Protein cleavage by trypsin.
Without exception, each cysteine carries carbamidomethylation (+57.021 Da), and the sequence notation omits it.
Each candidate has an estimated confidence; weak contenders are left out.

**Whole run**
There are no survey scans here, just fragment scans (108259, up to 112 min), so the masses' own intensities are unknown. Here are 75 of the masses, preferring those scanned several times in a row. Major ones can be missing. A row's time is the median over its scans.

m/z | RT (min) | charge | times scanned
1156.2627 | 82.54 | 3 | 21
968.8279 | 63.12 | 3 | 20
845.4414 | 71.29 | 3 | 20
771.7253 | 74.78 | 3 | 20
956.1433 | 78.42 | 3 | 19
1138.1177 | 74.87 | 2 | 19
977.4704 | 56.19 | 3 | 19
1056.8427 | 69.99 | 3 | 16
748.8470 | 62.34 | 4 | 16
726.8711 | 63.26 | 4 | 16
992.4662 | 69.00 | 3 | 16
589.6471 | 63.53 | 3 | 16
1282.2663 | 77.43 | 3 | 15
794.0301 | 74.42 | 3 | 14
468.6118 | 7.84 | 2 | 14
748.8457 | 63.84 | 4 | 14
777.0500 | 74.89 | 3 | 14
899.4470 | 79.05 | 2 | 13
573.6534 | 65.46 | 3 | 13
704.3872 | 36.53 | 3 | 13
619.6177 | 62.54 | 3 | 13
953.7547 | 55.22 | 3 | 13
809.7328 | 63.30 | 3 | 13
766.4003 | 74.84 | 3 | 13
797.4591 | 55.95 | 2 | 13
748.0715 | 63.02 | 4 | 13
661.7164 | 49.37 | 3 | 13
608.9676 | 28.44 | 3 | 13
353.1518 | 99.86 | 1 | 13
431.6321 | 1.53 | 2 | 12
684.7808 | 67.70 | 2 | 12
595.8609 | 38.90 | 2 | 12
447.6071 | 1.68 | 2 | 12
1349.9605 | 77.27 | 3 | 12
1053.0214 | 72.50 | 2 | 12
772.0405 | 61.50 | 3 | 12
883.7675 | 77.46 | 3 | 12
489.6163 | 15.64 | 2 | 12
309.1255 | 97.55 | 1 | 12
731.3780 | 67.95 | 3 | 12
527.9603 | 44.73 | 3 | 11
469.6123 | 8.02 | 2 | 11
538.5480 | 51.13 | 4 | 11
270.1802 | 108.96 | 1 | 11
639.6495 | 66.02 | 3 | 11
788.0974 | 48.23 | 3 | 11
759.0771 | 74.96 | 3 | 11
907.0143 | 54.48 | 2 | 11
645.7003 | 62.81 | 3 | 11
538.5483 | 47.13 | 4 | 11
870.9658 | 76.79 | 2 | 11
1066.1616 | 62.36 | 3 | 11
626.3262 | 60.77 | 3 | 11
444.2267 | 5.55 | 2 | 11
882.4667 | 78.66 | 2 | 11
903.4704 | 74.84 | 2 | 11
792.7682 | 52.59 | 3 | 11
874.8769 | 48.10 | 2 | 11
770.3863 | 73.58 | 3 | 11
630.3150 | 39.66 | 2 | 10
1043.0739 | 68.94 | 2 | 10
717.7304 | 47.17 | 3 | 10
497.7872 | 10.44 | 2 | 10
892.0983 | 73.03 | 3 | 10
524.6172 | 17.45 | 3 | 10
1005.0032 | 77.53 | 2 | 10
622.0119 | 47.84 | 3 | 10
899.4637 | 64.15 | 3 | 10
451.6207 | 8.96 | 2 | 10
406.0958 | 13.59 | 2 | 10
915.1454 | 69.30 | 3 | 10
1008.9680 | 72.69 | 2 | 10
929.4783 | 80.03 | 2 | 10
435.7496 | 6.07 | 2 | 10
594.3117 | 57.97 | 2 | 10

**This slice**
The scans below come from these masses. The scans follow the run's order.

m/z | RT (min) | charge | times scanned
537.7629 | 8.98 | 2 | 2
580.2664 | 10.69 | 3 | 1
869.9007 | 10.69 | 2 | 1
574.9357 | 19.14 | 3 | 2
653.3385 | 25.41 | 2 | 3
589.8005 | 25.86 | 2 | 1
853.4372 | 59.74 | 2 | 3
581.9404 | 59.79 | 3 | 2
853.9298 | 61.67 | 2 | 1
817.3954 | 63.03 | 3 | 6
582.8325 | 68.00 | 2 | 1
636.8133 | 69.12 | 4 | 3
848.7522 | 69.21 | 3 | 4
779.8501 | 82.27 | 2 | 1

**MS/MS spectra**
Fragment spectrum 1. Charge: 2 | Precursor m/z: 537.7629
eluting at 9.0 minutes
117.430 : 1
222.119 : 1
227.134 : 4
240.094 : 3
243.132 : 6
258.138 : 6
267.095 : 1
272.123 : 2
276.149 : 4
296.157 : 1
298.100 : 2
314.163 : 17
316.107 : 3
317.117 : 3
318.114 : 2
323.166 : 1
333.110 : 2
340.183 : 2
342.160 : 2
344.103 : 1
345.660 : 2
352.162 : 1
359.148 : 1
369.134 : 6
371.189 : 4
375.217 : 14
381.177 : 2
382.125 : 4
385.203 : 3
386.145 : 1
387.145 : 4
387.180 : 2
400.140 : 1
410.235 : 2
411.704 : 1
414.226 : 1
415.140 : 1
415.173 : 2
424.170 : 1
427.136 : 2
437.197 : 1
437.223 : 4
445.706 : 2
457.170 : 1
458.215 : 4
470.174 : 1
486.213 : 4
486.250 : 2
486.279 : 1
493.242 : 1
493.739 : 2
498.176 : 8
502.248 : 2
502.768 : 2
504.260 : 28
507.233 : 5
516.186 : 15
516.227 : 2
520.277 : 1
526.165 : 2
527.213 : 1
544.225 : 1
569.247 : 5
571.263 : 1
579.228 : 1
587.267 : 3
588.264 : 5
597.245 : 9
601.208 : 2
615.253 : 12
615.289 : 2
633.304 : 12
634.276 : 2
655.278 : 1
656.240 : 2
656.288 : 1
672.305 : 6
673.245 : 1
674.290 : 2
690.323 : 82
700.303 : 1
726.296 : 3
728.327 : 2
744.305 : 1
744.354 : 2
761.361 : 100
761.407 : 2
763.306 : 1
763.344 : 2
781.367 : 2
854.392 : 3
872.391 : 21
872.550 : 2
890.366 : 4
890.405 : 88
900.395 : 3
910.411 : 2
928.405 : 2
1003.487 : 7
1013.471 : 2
Peak assignments: y2 = 276.149, y3 = 375.217, y4 = 504.260, y5 = 633.304, y6 = 690.323, y6++ = 345.660, y7 = 761.361, y7++ = 381.177, y8 = 890.405, y8++ = 445.706, y9 = 1003.487, y9++ = 502.248, b3 = 314.163, b4 = 385.203, b6 = 571.263, b7 = 700.303, b9 = 928.405, y2-H2O = 258.138, y4-H2O = 486.250, y5-H2O = 615.289, y6-H2O = 672.305, y8-H2O = 872.391, y8-NH3++ = 437.197, y9-H2O++ = 493.242, y9-NH3++ = 493.739, b3-H2O = 296.157, b8-H2O = 781.367, b9-H2O = 910.411, LE internal = 243.132, LEAG internal = 371.189, EAGE internal = 387.145
Assignment: ALEAGEEVEK (confidence 0.99)

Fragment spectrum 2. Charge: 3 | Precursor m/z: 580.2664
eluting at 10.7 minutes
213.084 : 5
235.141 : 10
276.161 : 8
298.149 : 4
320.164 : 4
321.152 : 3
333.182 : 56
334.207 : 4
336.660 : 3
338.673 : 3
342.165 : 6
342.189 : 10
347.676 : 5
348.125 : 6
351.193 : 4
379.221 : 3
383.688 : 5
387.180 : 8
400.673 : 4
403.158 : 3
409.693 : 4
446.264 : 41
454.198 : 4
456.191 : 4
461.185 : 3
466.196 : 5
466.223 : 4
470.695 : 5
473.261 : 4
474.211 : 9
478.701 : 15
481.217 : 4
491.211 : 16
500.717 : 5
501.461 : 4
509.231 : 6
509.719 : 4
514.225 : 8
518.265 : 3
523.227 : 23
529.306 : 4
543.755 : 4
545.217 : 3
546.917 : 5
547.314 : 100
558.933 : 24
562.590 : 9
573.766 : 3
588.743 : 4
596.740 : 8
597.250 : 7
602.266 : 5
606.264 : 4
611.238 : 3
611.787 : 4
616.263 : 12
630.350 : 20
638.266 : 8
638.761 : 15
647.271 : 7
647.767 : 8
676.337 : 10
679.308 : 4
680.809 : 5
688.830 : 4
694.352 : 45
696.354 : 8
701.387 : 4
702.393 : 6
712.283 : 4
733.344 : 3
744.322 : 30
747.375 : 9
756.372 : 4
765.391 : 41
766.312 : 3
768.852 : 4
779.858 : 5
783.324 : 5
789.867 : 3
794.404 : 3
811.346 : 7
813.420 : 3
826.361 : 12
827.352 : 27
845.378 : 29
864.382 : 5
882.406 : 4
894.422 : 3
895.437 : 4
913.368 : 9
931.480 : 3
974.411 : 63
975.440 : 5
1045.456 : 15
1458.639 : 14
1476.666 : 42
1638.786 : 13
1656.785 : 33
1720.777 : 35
Peak assignments: y2 = 276.161, y3 = 333.182, y4 = 446.264, y5 = 547.314, y6 = 694.352, y6++ = 347.676, y7 = 765.391, y8 = 894.422, y13 = 1476.666, b5 = 616.263, b6 = 744.322, b7 = 845.378, b8 = 974.411, b9 = 1045.456, b9++ = 523.227, b10++ = 596.740, b11++ = 647.271, y5-H2O = 529.306, y6-CH4SO = 630.350, y6-H2O = 676.337, y6-H2O++ = 338.673, y7-CH4SO = 701.387, y7-H2O = 747.375, y9-CH4SO = 931.480, y12-H2O++ = 679.308, y13-H2O = 1458.639, y14-NH3++ = 779.858, b7-H2O = 827.352, b8-H2O++ = 478.701, b9-H2O++ = 514.225, b11-H2O++ = 638.266, b11-NH3++ = 638.761, a2 = 235.141, p-CH4SO+++ = 558.933, b11++ 13C = 647.767
Assignment: YVTHDQTEAM(+15.99)TLGTR (confidence 0.99)

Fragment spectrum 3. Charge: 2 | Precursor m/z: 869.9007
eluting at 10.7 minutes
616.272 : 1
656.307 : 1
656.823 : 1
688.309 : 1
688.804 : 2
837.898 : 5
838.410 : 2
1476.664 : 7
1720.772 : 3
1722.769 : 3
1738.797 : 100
Peak assignments: y12++ = 688.309, y13 = 1476.664, b5 = 616.272, p = 1738.797
Assignment: YVTHDQTEAM(+15.99)TLGTR (confidence 0.60); none of these (confidence 0.40)

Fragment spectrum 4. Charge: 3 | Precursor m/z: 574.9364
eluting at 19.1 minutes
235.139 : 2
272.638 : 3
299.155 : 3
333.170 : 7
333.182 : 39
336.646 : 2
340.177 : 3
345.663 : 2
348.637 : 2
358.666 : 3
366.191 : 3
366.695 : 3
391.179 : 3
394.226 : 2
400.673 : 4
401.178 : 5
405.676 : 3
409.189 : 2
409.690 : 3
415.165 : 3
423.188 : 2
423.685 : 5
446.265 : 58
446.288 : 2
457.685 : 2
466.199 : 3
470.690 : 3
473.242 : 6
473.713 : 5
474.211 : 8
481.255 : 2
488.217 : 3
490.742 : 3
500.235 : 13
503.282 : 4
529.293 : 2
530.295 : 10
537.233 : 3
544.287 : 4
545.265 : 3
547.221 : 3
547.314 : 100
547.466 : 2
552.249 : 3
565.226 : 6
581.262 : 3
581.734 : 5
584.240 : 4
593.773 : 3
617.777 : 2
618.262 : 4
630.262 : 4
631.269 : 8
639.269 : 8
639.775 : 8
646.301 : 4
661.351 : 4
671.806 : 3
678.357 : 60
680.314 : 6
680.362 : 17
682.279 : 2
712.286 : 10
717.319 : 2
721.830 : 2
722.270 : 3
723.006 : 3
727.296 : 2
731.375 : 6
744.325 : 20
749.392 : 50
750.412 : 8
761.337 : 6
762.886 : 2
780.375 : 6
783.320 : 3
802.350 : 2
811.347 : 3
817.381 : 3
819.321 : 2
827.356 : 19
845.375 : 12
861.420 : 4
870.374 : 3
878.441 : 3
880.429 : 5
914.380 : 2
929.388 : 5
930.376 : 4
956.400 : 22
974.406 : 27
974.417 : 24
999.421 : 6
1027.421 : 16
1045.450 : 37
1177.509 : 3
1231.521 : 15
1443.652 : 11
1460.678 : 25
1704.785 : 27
Compared with scan 2, this peptide measures about 15.99 Da lighter. Shared peaks include scan 2's b6, b7, b8, b9, y3, y4 and y5. Moved by the same mass, divided by the ion's charge: scan 2's b11++ to 639.269, y6 to 678.357, y7 to 749.392, y8 to 878.441, y13 to 1460.678.
Peak assignments: y3 = 333.182, y4 = 446.265, y5 = 547.314, y6 = 678.357, y7 = 749.392, y8 = 878.441, y12++ = 680.314, y13 = 1460.678, y14++ = 780.375, b6 = 744.325, b7 = 845.375, b7++ = 423.188, b8 = 974.417, b9 = 1045.450, b11++ = 639.269, y5-NH3 = 530.295, y7-H2O = 731.375, y7-H2O++ = 366.191, y7-NH3++ = 366.695, y8-NH3 = 861.420, y10-H2O++ = 545.265, y12-NH3++ = 671.806, y13-NH3 = 1443.652, y13-H2O++ = 721.830, b6-NH3 = 727.296, b7-H2O = 827.356, b8-H2O = 956.400, b9-H2O = 1027.421, b11-H2O++ = 630.262, a2 = 235.139, a7 = 817.381, b11++ 13C = 639.775
Assignment: YVTHDQTEAMTLGTR (confidence 0.99)

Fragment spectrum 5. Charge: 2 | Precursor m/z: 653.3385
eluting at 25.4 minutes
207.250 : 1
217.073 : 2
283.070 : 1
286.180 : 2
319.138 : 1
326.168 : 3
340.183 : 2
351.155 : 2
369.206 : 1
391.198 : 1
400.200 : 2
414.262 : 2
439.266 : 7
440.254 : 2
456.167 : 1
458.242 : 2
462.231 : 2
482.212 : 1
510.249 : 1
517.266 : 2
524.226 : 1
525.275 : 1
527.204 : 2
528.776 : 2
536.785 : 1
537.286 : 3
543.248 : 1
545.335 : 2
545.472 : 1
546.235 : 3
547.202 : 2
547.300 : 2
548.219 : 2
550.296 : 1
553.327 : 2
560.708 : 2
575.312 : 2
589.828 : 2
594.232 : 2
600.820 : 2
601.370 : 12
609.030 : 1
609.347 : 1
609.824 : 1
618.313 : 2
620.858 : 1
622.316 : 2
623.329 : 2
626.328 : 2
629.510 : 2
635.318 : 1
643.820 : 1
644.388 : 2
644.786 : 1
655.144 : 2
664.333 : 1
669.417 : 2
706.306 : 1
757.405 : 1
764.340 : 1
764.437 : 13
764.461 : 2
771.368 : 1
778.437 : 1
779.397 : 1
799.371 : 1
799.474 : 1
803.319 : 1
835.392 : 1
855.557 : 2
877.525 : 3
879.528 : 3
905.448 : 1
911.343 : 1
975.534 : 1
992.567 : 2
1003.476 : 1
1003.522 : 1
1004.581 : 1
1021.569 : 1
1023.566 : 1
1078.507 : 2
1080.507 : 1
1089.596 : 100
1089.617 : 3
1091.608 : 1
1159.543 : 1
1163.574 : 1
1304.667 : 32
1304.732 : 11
Peak assignments: y5 = 601.370, y6 = 764.437, y7 = 877.525, y7++ = 439.266, y8 = 992.567, y9 = 1089.596, y10++ = 609.824, b9 = 1003.476, y8-NH3 = 975.534, y9-NH3++ = 536.785, y10-H2O++ = 600.820, b5-H2O = 524.226, PDI internal = 326.168, IYN internal = 391.198, IYNA internal = 462.231
Assignment: SEPDIYNAIKR (confidence 0.99)

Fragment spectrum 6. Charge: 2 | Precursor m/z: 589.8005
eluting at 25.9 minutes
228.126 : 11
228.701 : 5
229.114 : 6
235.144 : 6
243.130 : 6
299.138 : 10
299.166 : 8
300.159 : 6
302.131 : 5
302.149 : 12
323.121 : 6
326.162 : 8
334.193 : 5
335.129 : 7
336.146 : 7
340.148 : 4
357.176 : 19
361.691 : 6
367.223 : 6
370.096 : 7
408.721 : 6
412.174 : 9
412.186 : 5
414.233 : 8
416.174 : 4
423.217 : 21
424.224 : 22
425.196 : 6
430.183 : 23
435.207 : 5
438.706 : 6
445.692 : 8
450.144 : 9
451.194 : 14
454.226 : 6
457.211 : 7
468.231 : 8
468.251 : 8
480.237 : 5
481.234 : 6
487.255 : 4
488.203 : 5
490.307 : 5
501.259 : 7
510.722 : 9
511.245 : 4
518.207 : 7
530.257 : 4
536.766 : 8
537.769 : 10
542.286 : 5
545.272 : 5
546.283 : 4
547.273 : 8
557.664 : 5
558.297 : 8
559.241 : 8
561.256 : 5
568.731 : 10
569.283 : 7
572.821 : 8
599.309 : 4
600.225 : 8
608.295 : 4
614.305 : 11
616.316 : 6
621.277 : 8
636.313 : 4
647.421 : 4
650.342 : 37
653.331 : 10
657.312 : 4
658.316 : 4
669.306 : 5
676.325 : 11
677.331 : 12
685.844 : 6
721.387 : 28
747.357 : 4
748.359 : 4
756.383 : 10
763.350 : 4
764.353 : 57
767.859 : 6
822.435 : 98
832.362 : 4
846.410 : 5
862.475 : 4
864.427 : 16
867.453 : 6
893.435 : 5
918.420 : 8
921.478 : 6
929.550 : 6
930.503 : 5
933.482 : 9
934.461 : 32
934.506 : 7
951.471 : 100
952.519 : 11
Peak assignments: y3 = 423.217, y5 = 650.342, y6 = 721.387, y7 = 822.435, y8 = 951.471, b3 = 357.176, b6 = 657.312, b7 = 756.383, y8-H2O = 933.482, y8-NH3 = 934.461, b3-NH3 = 340.148, b5-H2O = 511.245, ETA internal = 302.131
Assignment: NIETAQVFEK (confidence 0.99)

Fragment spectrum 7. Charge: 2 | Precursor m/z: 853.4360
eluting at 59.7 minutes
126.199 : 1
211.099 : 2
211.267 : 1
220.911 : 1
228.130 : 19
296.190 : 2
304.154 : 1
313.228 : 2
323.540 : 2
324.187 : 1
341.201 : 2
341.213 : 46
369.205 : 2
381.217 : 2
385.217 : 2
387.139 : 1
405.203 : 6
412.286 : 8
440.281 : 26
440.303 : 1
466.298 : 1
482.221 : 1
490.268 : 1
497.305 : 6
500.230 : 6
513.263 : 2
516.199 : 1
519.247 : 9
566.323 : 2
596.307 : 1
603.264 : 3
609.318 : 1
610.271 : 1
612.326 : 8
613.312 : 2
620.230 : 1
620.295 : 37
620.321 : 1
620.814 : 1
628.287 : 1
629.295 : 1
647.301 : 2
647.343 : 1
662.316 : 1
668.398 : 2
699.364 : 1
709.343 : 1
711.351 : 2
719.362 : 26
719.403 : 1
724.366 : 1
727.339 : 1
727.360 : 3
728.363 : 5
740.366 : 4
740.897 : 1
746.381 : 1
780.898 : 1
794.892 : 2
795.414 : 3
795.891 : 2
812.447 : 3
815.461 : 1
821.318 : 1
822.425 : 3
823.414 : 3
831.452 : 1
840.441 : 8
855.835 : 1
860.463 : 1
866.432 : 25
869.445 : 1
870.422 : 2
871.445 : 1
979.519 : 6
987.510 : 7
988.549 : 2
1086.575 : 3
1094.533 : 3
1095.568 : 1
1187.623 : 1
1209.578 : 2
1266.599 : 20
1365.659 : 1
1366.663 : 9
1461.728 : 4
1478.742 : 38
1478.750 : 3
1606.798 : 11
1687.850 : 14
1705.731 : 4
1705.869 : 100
Peak assignments: y2 = 304.154, y3 = 405.203, y4 = 519.247, y5 = 620.295, y6 = 719.362, y7 = 866.432, y8 = 979.519, y8++ = 490.268, y9 = 1094.533, y10 = 1209.578, y11 = 1266.599, y12 = 1365.659, y13 = 1478.750, y14 = 1606.798, b2 = 228.130, b3 = 341.213, b4 = 440.281, b5 = 497.305, b6 = 612.326, b7 = 727.360, b8 = 840.441, b9 = 987.510, b10 = 1086.575, b11 = 1187.623, y5-NH3 = 603.264, y13-NH3 = 1461.728, y14-H2O++ = 794.892, b3-NH3 = 324.187, b7-H2O = 709.343, b8-H2O = 822.425, b8-NH3 = 823.414, a3 = 313.228, a7 = 699.364, a8 = 812.447, p = 1705.869
Assignment: VQLVGDDLFVTNTER (confidence 0.99)

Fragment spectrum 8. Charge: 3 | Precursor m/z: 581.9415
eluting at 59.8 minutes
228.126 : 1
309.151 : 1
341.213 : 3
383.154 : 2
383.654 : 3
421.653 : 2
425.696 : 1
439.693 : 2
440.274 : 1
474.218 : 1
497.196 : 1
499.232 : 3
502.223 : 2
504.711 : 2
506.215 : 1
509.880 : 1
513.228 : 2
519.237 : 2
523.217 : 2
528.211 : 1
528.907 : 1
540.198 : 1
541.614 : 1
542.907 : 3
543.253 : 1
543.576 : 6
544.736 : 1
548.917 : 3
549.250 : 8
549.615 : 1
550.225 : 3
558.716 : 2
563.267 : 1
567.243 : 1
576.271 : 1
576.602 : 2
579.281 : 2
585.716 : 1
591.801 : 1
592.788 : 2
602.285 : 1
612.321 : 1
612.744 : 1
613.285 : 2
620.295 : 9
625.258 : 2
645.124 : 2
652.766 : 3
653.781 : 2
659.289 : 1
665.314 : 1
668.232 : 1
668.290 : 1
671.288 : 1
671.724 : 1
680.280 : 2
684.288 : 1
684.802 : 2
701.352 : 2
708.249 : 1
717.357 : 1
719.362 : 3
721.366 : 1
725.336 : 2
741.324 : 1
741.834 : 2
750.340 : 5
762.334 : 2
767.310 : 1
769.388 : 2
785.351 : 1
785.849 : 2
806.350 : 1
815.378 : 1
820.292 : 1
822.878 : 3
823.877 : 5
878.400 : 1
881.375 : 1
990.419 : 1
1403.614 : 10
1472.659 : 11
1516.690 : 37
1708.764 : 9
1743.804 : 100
Relative to scan 7, this peptide measures about 37.95 Da heavier. Shared peaks include that scan's b3, b6, y5 and y6. Shifted by that mass: scan 7's b8 to 878.400, y12 to 1403.614, y13 to 1516.690.
Peak assignments: y5 = 620.295, y6 = 719.362, y11++ = 652.766, y12 = 1403.614, y13 = 1516.690, y14++ = 822.878, y14+++ = 548.917, b3 = 341.213, b6 = 612.321, b8 = 878.400, y4-NH3 = 502.223, y5-H2O = 602.285, y6-H2O = 701.352, y13-NH3++ = 750.340, p-NH3+++ = 576.271, p = 1743.804, p-NH3+++ 13C = 576.602
Assignment: VQLVGDDLFVTNTER and a calcium ion in place of two protons (+37.947 Da), position not fixed by the fragments (confidence 0.90)

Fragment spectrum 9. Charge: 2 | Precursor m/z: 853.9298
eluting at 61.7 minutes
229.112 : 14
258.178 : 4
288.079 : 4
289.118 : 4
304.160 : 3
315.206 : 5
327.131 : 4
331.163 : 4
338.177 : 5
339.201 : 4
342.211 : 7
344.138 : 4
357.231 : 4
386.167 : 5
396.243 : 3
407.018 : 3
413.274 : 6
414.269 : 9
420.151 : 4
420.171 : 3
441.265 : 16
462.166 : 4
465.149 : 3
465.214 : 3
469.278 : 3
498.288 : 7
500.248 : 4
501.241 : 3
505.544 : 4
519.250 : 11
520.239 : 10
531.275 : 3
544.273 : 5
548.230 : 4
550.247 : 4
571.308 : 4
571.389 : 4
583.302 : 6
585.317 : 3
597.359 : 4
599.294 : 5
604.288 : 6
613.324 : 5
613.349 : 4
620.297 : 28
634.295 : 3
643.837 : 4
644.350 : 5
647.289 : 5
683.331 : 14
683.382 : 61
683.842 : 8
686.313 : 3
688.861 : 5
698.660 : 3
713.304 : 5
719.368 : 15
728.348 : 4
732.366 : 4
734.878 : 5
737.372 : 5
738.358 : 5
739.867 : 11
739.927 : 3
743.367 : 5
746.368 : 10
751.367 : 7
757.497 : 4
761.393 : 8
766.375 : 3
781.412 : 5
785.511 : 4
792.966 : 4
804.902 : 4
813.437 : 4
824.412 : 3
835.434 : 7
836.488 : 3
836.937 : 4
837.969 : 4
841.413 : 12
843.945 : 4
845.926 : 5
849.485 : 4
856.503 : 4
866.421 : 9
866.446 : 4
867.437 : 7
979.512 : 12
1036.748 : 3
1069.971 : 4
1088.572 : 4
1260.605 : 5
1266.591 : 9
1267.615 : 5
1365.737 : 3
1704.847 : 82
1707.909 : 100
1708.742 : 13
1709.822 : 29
Against scan 7, the neutral mass is about 0.99 Da heavier. Shared peaks include scan 7's y2, y4, y5, y6, y7, y8 and y11. Shifted by that mass: that scan's b4 to 441.265, b5 to 498.288, b6 to 613.324, b7 to 728.348.
Peak assignments: y2 = 304.160, y4 = 519.250, y5 = 620.297, y6 = 719.368, y7 = 866.446, y8 = 979.512, y11 = 1266.591, y12++ = 683.331, y13++ = 739.867, b4 = 441.265, b5 = 498.288, b6 = 613.324, b7 = 728.348, y4-H2O = 501.241, b8-NH3 = 824.412, a4 = 413.274, a6 = 585.317
Assignment: VQ(+0.98)LVGDDLFVTNTER (confidence 0.99)

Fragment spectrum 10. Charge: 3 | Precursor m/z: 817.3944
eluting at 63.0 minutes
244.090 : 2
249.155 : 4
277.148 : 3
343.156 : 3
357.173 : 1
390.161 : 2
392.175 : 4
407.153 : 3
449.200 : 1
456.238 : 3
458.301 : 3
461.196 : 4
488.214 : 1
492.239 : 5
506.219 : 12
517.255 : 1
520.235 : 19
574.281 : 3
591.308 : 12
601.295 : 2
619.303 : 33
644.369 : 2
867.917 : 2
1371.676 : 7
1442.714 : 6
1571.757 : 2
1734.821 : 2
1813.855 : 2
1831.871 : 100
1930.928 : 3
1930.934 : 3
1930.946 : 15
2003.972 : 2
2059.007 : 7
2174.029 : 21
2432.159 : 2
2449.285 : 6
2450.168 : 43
Peak assignments: y4 = 458.301, y6 = 644.369, y12 = 1371.676, y13 = 1442.714, y14 = 1571.757, y15 = 1734.821, y15++ = 867.917, y16 = 1831.871, y17 = 1930.946, y19 = 2059.007, y20 = 2174.029, b3 = 392.175, b4 = 449.200, b5 = 520.235, b6 = 619.303, y16-H2O = 1813.855, b6-H2O = 601.295, a2 = 249.155, a5 = 492.239, a6 = 591.308, p = 2450.168, DGA internal = 244.090, IDGA internal = 357.173, PYE internal = 390.161
Assignment: YIDGAVPYEAPCYGHLADAVIR (confidence 0.99)

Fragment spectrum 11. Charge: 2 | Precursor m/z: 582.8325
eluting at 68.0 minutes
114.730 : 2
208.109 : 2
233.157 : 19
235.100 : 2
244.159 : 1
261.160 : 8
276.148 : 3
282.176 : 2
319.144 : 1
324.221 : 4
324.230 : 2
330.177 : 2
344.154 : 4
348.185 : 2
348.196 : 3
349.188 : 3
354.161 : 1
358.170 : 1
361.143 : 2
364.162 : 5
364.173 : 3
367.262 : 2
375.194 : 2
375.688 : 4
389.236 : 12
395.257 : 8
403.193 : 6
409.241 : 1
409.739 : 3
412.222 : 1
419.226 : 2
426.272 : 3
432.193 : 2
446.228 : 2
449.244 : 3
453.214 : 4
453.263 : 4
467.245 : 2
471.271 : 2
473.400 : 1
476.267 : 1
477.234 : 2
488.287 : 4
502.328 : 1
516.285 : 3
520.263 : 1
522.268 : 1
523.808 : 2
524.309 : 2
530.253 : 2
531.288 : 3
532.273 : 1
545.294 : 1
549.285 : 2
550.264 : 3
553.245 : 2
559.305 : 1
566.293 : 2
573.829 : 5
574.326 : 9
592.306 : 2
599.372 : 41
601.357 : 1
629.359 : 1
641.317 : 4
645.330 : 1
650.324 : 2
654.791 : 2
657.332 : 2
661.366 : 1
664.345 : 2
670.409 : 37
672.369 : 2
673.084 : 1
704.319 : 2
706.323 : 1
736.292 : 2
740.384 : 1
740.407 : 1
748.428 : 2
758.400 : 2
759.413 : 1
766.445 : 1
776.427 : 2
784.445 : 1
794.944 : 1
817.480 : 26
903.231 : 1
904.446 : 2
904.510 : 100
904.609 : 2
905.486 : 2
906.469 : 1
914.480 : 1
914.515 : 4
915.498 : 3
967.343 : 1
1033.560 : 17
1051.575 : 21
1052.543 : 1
Peak assignments: y3 = 389.236, y4 = 502.328, y5 = 599.372, y6 = 670.409, y7 = 817.480, y7++ = 409.241, y8 = 904.510, y9 = 1051.575, b2 = 261.160, b3 = 348.196, b5 = 566.293, b7 = 776.427, y9-H2O = 1033.560, b3-H2O = 330.177, b6-H2O = 645.330, p-H2O++ = 573.829, p-NH3++ = 574.326, SFAP internal = 403.193, FSFA internal = 453.214
Assignment: IFSFAPILEK (confidence 0.99)

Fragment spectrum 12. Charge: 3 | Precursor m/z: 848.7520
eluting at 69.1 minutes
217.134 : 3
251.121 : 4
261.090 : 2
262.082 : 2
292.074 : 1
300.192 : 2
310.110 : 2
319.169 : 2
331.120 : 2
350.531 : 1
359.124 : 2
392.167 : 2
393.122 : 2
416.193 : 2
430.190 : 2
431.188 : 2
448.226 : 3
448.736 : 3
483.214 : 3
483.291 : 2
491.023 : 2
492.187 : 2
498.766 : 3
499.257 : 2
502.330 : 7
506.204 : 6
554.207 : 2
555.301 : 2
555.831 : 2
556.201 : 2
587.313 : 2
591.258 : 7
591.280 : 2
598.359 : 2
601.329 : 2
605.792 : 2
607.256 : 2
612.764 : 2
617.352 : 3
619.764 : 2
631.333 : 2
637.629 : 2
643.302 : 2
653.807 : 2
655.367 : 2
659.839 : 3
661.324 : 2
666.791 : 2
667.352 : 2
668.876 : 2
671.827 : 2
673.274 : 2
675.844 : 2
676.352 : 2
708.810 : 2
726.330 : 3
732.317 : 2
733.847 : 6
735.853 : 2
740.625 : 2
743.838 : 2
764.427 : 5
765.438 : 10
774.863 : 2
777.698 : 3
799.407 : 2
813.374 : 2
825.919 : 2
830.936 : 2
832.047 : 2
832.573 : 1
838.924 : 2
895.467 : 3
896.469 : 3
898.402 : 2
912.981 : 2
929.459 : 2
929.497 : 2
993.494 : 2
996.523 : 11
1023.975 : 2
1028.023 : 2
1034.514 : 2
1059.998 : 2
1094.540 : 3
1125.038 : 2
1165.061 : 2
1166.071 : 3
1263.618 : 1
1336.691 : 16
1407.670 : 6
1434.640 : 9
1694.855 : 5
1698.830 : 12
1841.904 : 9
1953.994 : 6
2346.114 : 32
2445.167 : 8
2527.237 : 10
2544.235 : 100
Peak assignments: y4 = 502.330, y5 = 617.352, y6 = 764.427, y7 = 895.467, y8 = 996.523, y8++ = 498.766, y9++ = 555.301, y16 = 1953.994, y19 = 2346.114, y20 = 2445.167, b3 = 300.192, b5 = 591.258, b9 = 1094.540, b11++ = 653.807, b13++ = 774.863, y11-NH3++ = 659.839, y14-NH3++ = 838.924, y17-NH3++ = 1034.514, y19-NH3++ = 1165.061, p = 2544.235, TCM internal = 393.122, TCMI internal = 506.204
Assignment: VVTCMIFKDDPEITMFDLNKK (confidence 0.99)

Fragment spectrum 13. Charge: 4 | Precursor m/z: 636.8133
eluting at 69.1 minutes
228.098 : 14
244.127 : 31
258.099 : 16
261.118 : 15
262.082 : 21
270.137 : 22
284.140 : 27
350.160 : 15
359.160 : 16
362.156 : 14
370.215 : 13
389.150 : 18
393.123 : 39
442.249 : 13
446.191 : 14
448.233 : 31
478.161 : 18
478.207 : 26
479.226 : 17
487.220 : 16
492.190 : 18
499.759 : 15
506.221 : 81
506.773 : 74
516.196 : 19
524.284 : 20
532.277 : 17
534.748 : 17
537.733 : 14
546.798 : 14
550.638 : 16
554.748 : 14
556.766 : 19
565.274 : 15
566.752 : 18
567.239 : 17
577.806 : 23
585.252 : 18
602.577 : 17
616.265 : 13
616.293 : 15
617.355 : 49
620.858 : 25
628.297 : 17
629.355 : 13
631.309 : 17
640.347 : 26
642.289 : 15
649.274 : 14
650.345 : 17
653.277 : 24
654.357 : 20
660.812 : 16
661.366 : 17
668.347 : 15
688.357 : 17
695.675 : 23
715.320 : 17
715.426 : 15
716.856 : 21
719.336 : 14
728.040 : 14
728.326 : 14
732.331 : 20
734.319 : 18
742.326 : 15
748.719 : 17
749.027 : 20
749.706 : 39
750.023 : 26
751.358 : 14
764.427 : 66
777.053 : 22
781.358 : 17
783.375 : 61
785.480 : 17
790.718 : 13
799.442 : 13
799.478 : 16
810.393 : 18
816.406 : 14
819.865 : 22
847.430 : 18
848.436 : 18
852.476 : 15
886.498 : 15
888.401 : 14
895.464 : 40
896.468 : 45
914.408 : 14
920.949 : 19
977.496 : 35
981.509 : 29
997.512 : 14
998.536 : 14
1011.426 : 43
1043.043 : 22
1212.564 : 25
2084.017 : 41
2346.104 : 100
The same neutral mass as scan 12, in a different charge state and at about the same time. Shared peaks include scan 12's y5, y6, y7 and y19.
Peak assignments: y5 = 617.355, y6 = 764.427, y7 = 895.464, y7++ = 448.233, y11++ = 668.347, y13++ = 783.375, y14++ = 847.430, y14+++ = 565.274, y15++ = 920.949, y16++ = 977.496, y17+++ = 695.675, y18+++ = 749.027, y19 = 2346.104, y9-NH3++ = 546.798, y12-H2O++ = 716.856, b14-H2O++ = 816.406, TCM internal = 393.123, VTCM internal = 492.190, FKDD internal = 506.221, PEITMF internal = 719.336, y7 13C = 896.468
Assignment: VVTCMIFKDDPEITMFDLNKK (confidence 0.99)

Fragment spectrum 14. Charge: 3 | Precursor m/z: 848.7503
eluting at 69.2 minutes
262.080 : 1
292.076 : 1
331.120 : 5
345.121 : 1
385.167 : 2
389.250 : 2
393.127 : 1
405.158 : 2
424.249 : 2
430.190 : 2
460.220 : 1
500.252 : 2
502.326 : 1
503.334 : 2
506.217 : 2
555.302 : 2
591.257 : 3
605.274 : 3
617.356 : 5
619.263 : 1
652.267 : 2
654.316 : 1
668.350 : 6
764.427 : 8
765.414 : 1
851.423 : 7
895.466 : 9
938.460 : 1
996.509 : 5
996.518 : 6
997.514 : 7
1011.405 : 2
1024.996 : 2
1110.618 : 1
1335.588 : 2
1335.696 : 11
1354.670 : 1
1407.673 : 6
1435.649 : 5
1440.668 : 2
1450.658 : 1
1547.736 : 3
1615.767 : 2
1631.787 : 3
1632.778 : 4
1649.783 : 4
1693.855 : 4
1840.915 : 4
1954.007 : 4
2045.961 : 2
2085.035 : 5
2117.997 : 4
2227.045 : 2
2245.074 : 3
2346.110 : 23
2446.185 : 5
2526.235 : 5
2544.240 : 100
Same neutral mass as scan 13, in a different charge state and at about the same time. The peaks in common include that scan's y5, y6, y7, y11++ and y19.
Peak assignments: y3 = 389.250, y4 = 502.326, y5 = 617.356, y6 = 764.427, y7 = 895.466, y8 = 996.518, y9++ = 555.302, y11 = 1335.696, y11++ = 668.350, y14 = 1693.855, y15 = 1840.915, y16 = 1954.007, y17 = 2085.035, y18 = 2245.074, y19 = 2346.110, b4 = 460.220, b5 = 591.257, b7 = 851.423, b10++ = 605.274, b12 = 1435.649, b14 = 1649.783, y13-H2O = 1547.736, y18-H2O = 2227.045, b14-H2O = 1631.787, b14-NH3 = 1632.778, p = 2544.240, CM internal = 292.076, TCM internal = 393.127, CMI internal = 405.158, y8 13C = 997.514
Assignment: VVTCMIFKDDPEITMFDLNKK (confidence 0.99)

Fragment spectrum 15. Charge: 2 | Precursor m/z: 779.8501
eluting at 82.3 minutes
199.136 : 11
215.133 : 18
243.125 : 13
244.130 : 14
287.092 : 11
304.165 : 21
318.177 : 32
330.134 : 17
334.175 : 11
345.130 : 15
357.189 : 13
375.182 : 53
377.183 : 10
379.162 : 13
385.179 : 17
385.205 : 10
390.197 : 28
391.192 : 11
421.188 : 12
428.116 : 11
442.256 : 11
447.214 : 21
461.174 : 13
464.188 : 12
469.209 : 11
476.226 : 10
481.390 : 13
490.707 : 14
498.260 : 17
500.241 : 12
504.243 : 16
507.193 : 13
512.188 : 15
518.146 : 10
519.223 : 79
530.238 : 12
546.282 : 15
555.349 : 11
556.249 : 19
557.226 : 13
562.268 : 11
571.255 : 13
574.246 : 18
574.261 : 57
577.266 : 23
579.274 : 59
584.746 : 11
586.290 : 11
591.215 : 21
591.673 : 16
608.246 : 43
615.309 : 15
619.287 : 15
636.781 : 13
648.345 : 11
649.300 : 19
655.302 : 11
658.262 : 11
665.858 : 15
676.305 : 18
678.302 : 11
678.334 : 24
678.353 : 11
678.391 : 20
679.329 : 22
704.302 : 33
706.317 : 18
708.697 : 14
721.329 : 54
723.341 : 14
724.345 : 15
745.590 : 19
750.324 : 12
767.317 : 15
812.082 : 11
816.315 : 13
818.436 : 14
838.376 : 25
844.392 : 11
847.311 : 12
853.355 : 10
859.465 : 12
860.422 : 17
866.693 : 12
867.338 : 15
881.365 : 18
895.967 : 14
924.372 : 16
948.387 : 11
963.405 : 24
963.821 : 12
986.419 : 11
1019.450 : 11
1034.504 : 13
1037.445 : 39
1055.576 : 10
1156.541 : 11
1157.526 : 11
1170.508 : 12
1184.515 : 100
Peak assignments: y4 = 375.182, y6 = 579.274, y7 = 678.353, y8 = 838.376, b5 = 574.261, b6 = 721.329, b7 = 881.365, b9 = 1037.445, b10 = 1184.515, y5-H2O = 504.243, b5-H2O = 556.249, b5-NH3 = 557.226, b6-NH3 = 704.302, b8-NH3 = 963.405, b9-H2O = 1019.450, VGF internal = 304.165, GFL internal = 318.177, FLE internal = 390.197
Assignment: ITNNMFCVGFLEGG (confidence 0.85); none of these (confidence 0.15)

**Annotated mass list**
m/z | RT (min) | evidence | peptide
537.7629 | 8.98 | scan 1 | ALEAGEEVEK
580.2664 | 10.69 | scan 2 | YVTHDQTEAM(+15.99)TLGTR
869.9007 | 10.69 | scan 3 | YVTHDQTEAM(+15.99)TLGTR (uncertain)
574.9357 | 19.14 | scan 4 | YVTHDQTEAMTLGTR
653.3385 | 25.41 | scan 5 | SEPDIYNAIKR
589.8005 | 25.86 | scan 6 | NIETAQVFEK
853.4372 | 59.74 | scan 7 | VQLVGDDLFVTNTER
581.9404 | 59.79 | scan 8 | VQLVGDDLFVTNTER, carrying a calcium ion in place of two protons (+37.947 Da) at an undetermined site
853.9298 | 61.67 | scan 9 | VQ(+0.98)LVGDDLFVTNTER
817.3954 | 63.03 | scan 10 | YIDGAVPYEAPCYGHLADAVIR
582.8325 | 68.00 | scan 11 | IFSFAPILEK
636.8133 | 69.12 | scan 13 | VVTCMIFKDDPEITMFDLNKK
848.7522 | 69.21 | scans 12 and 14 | VVTCMIFKDDPEITMFDLNKK
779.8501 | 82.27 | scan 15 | ITNNMFCVGFLEGG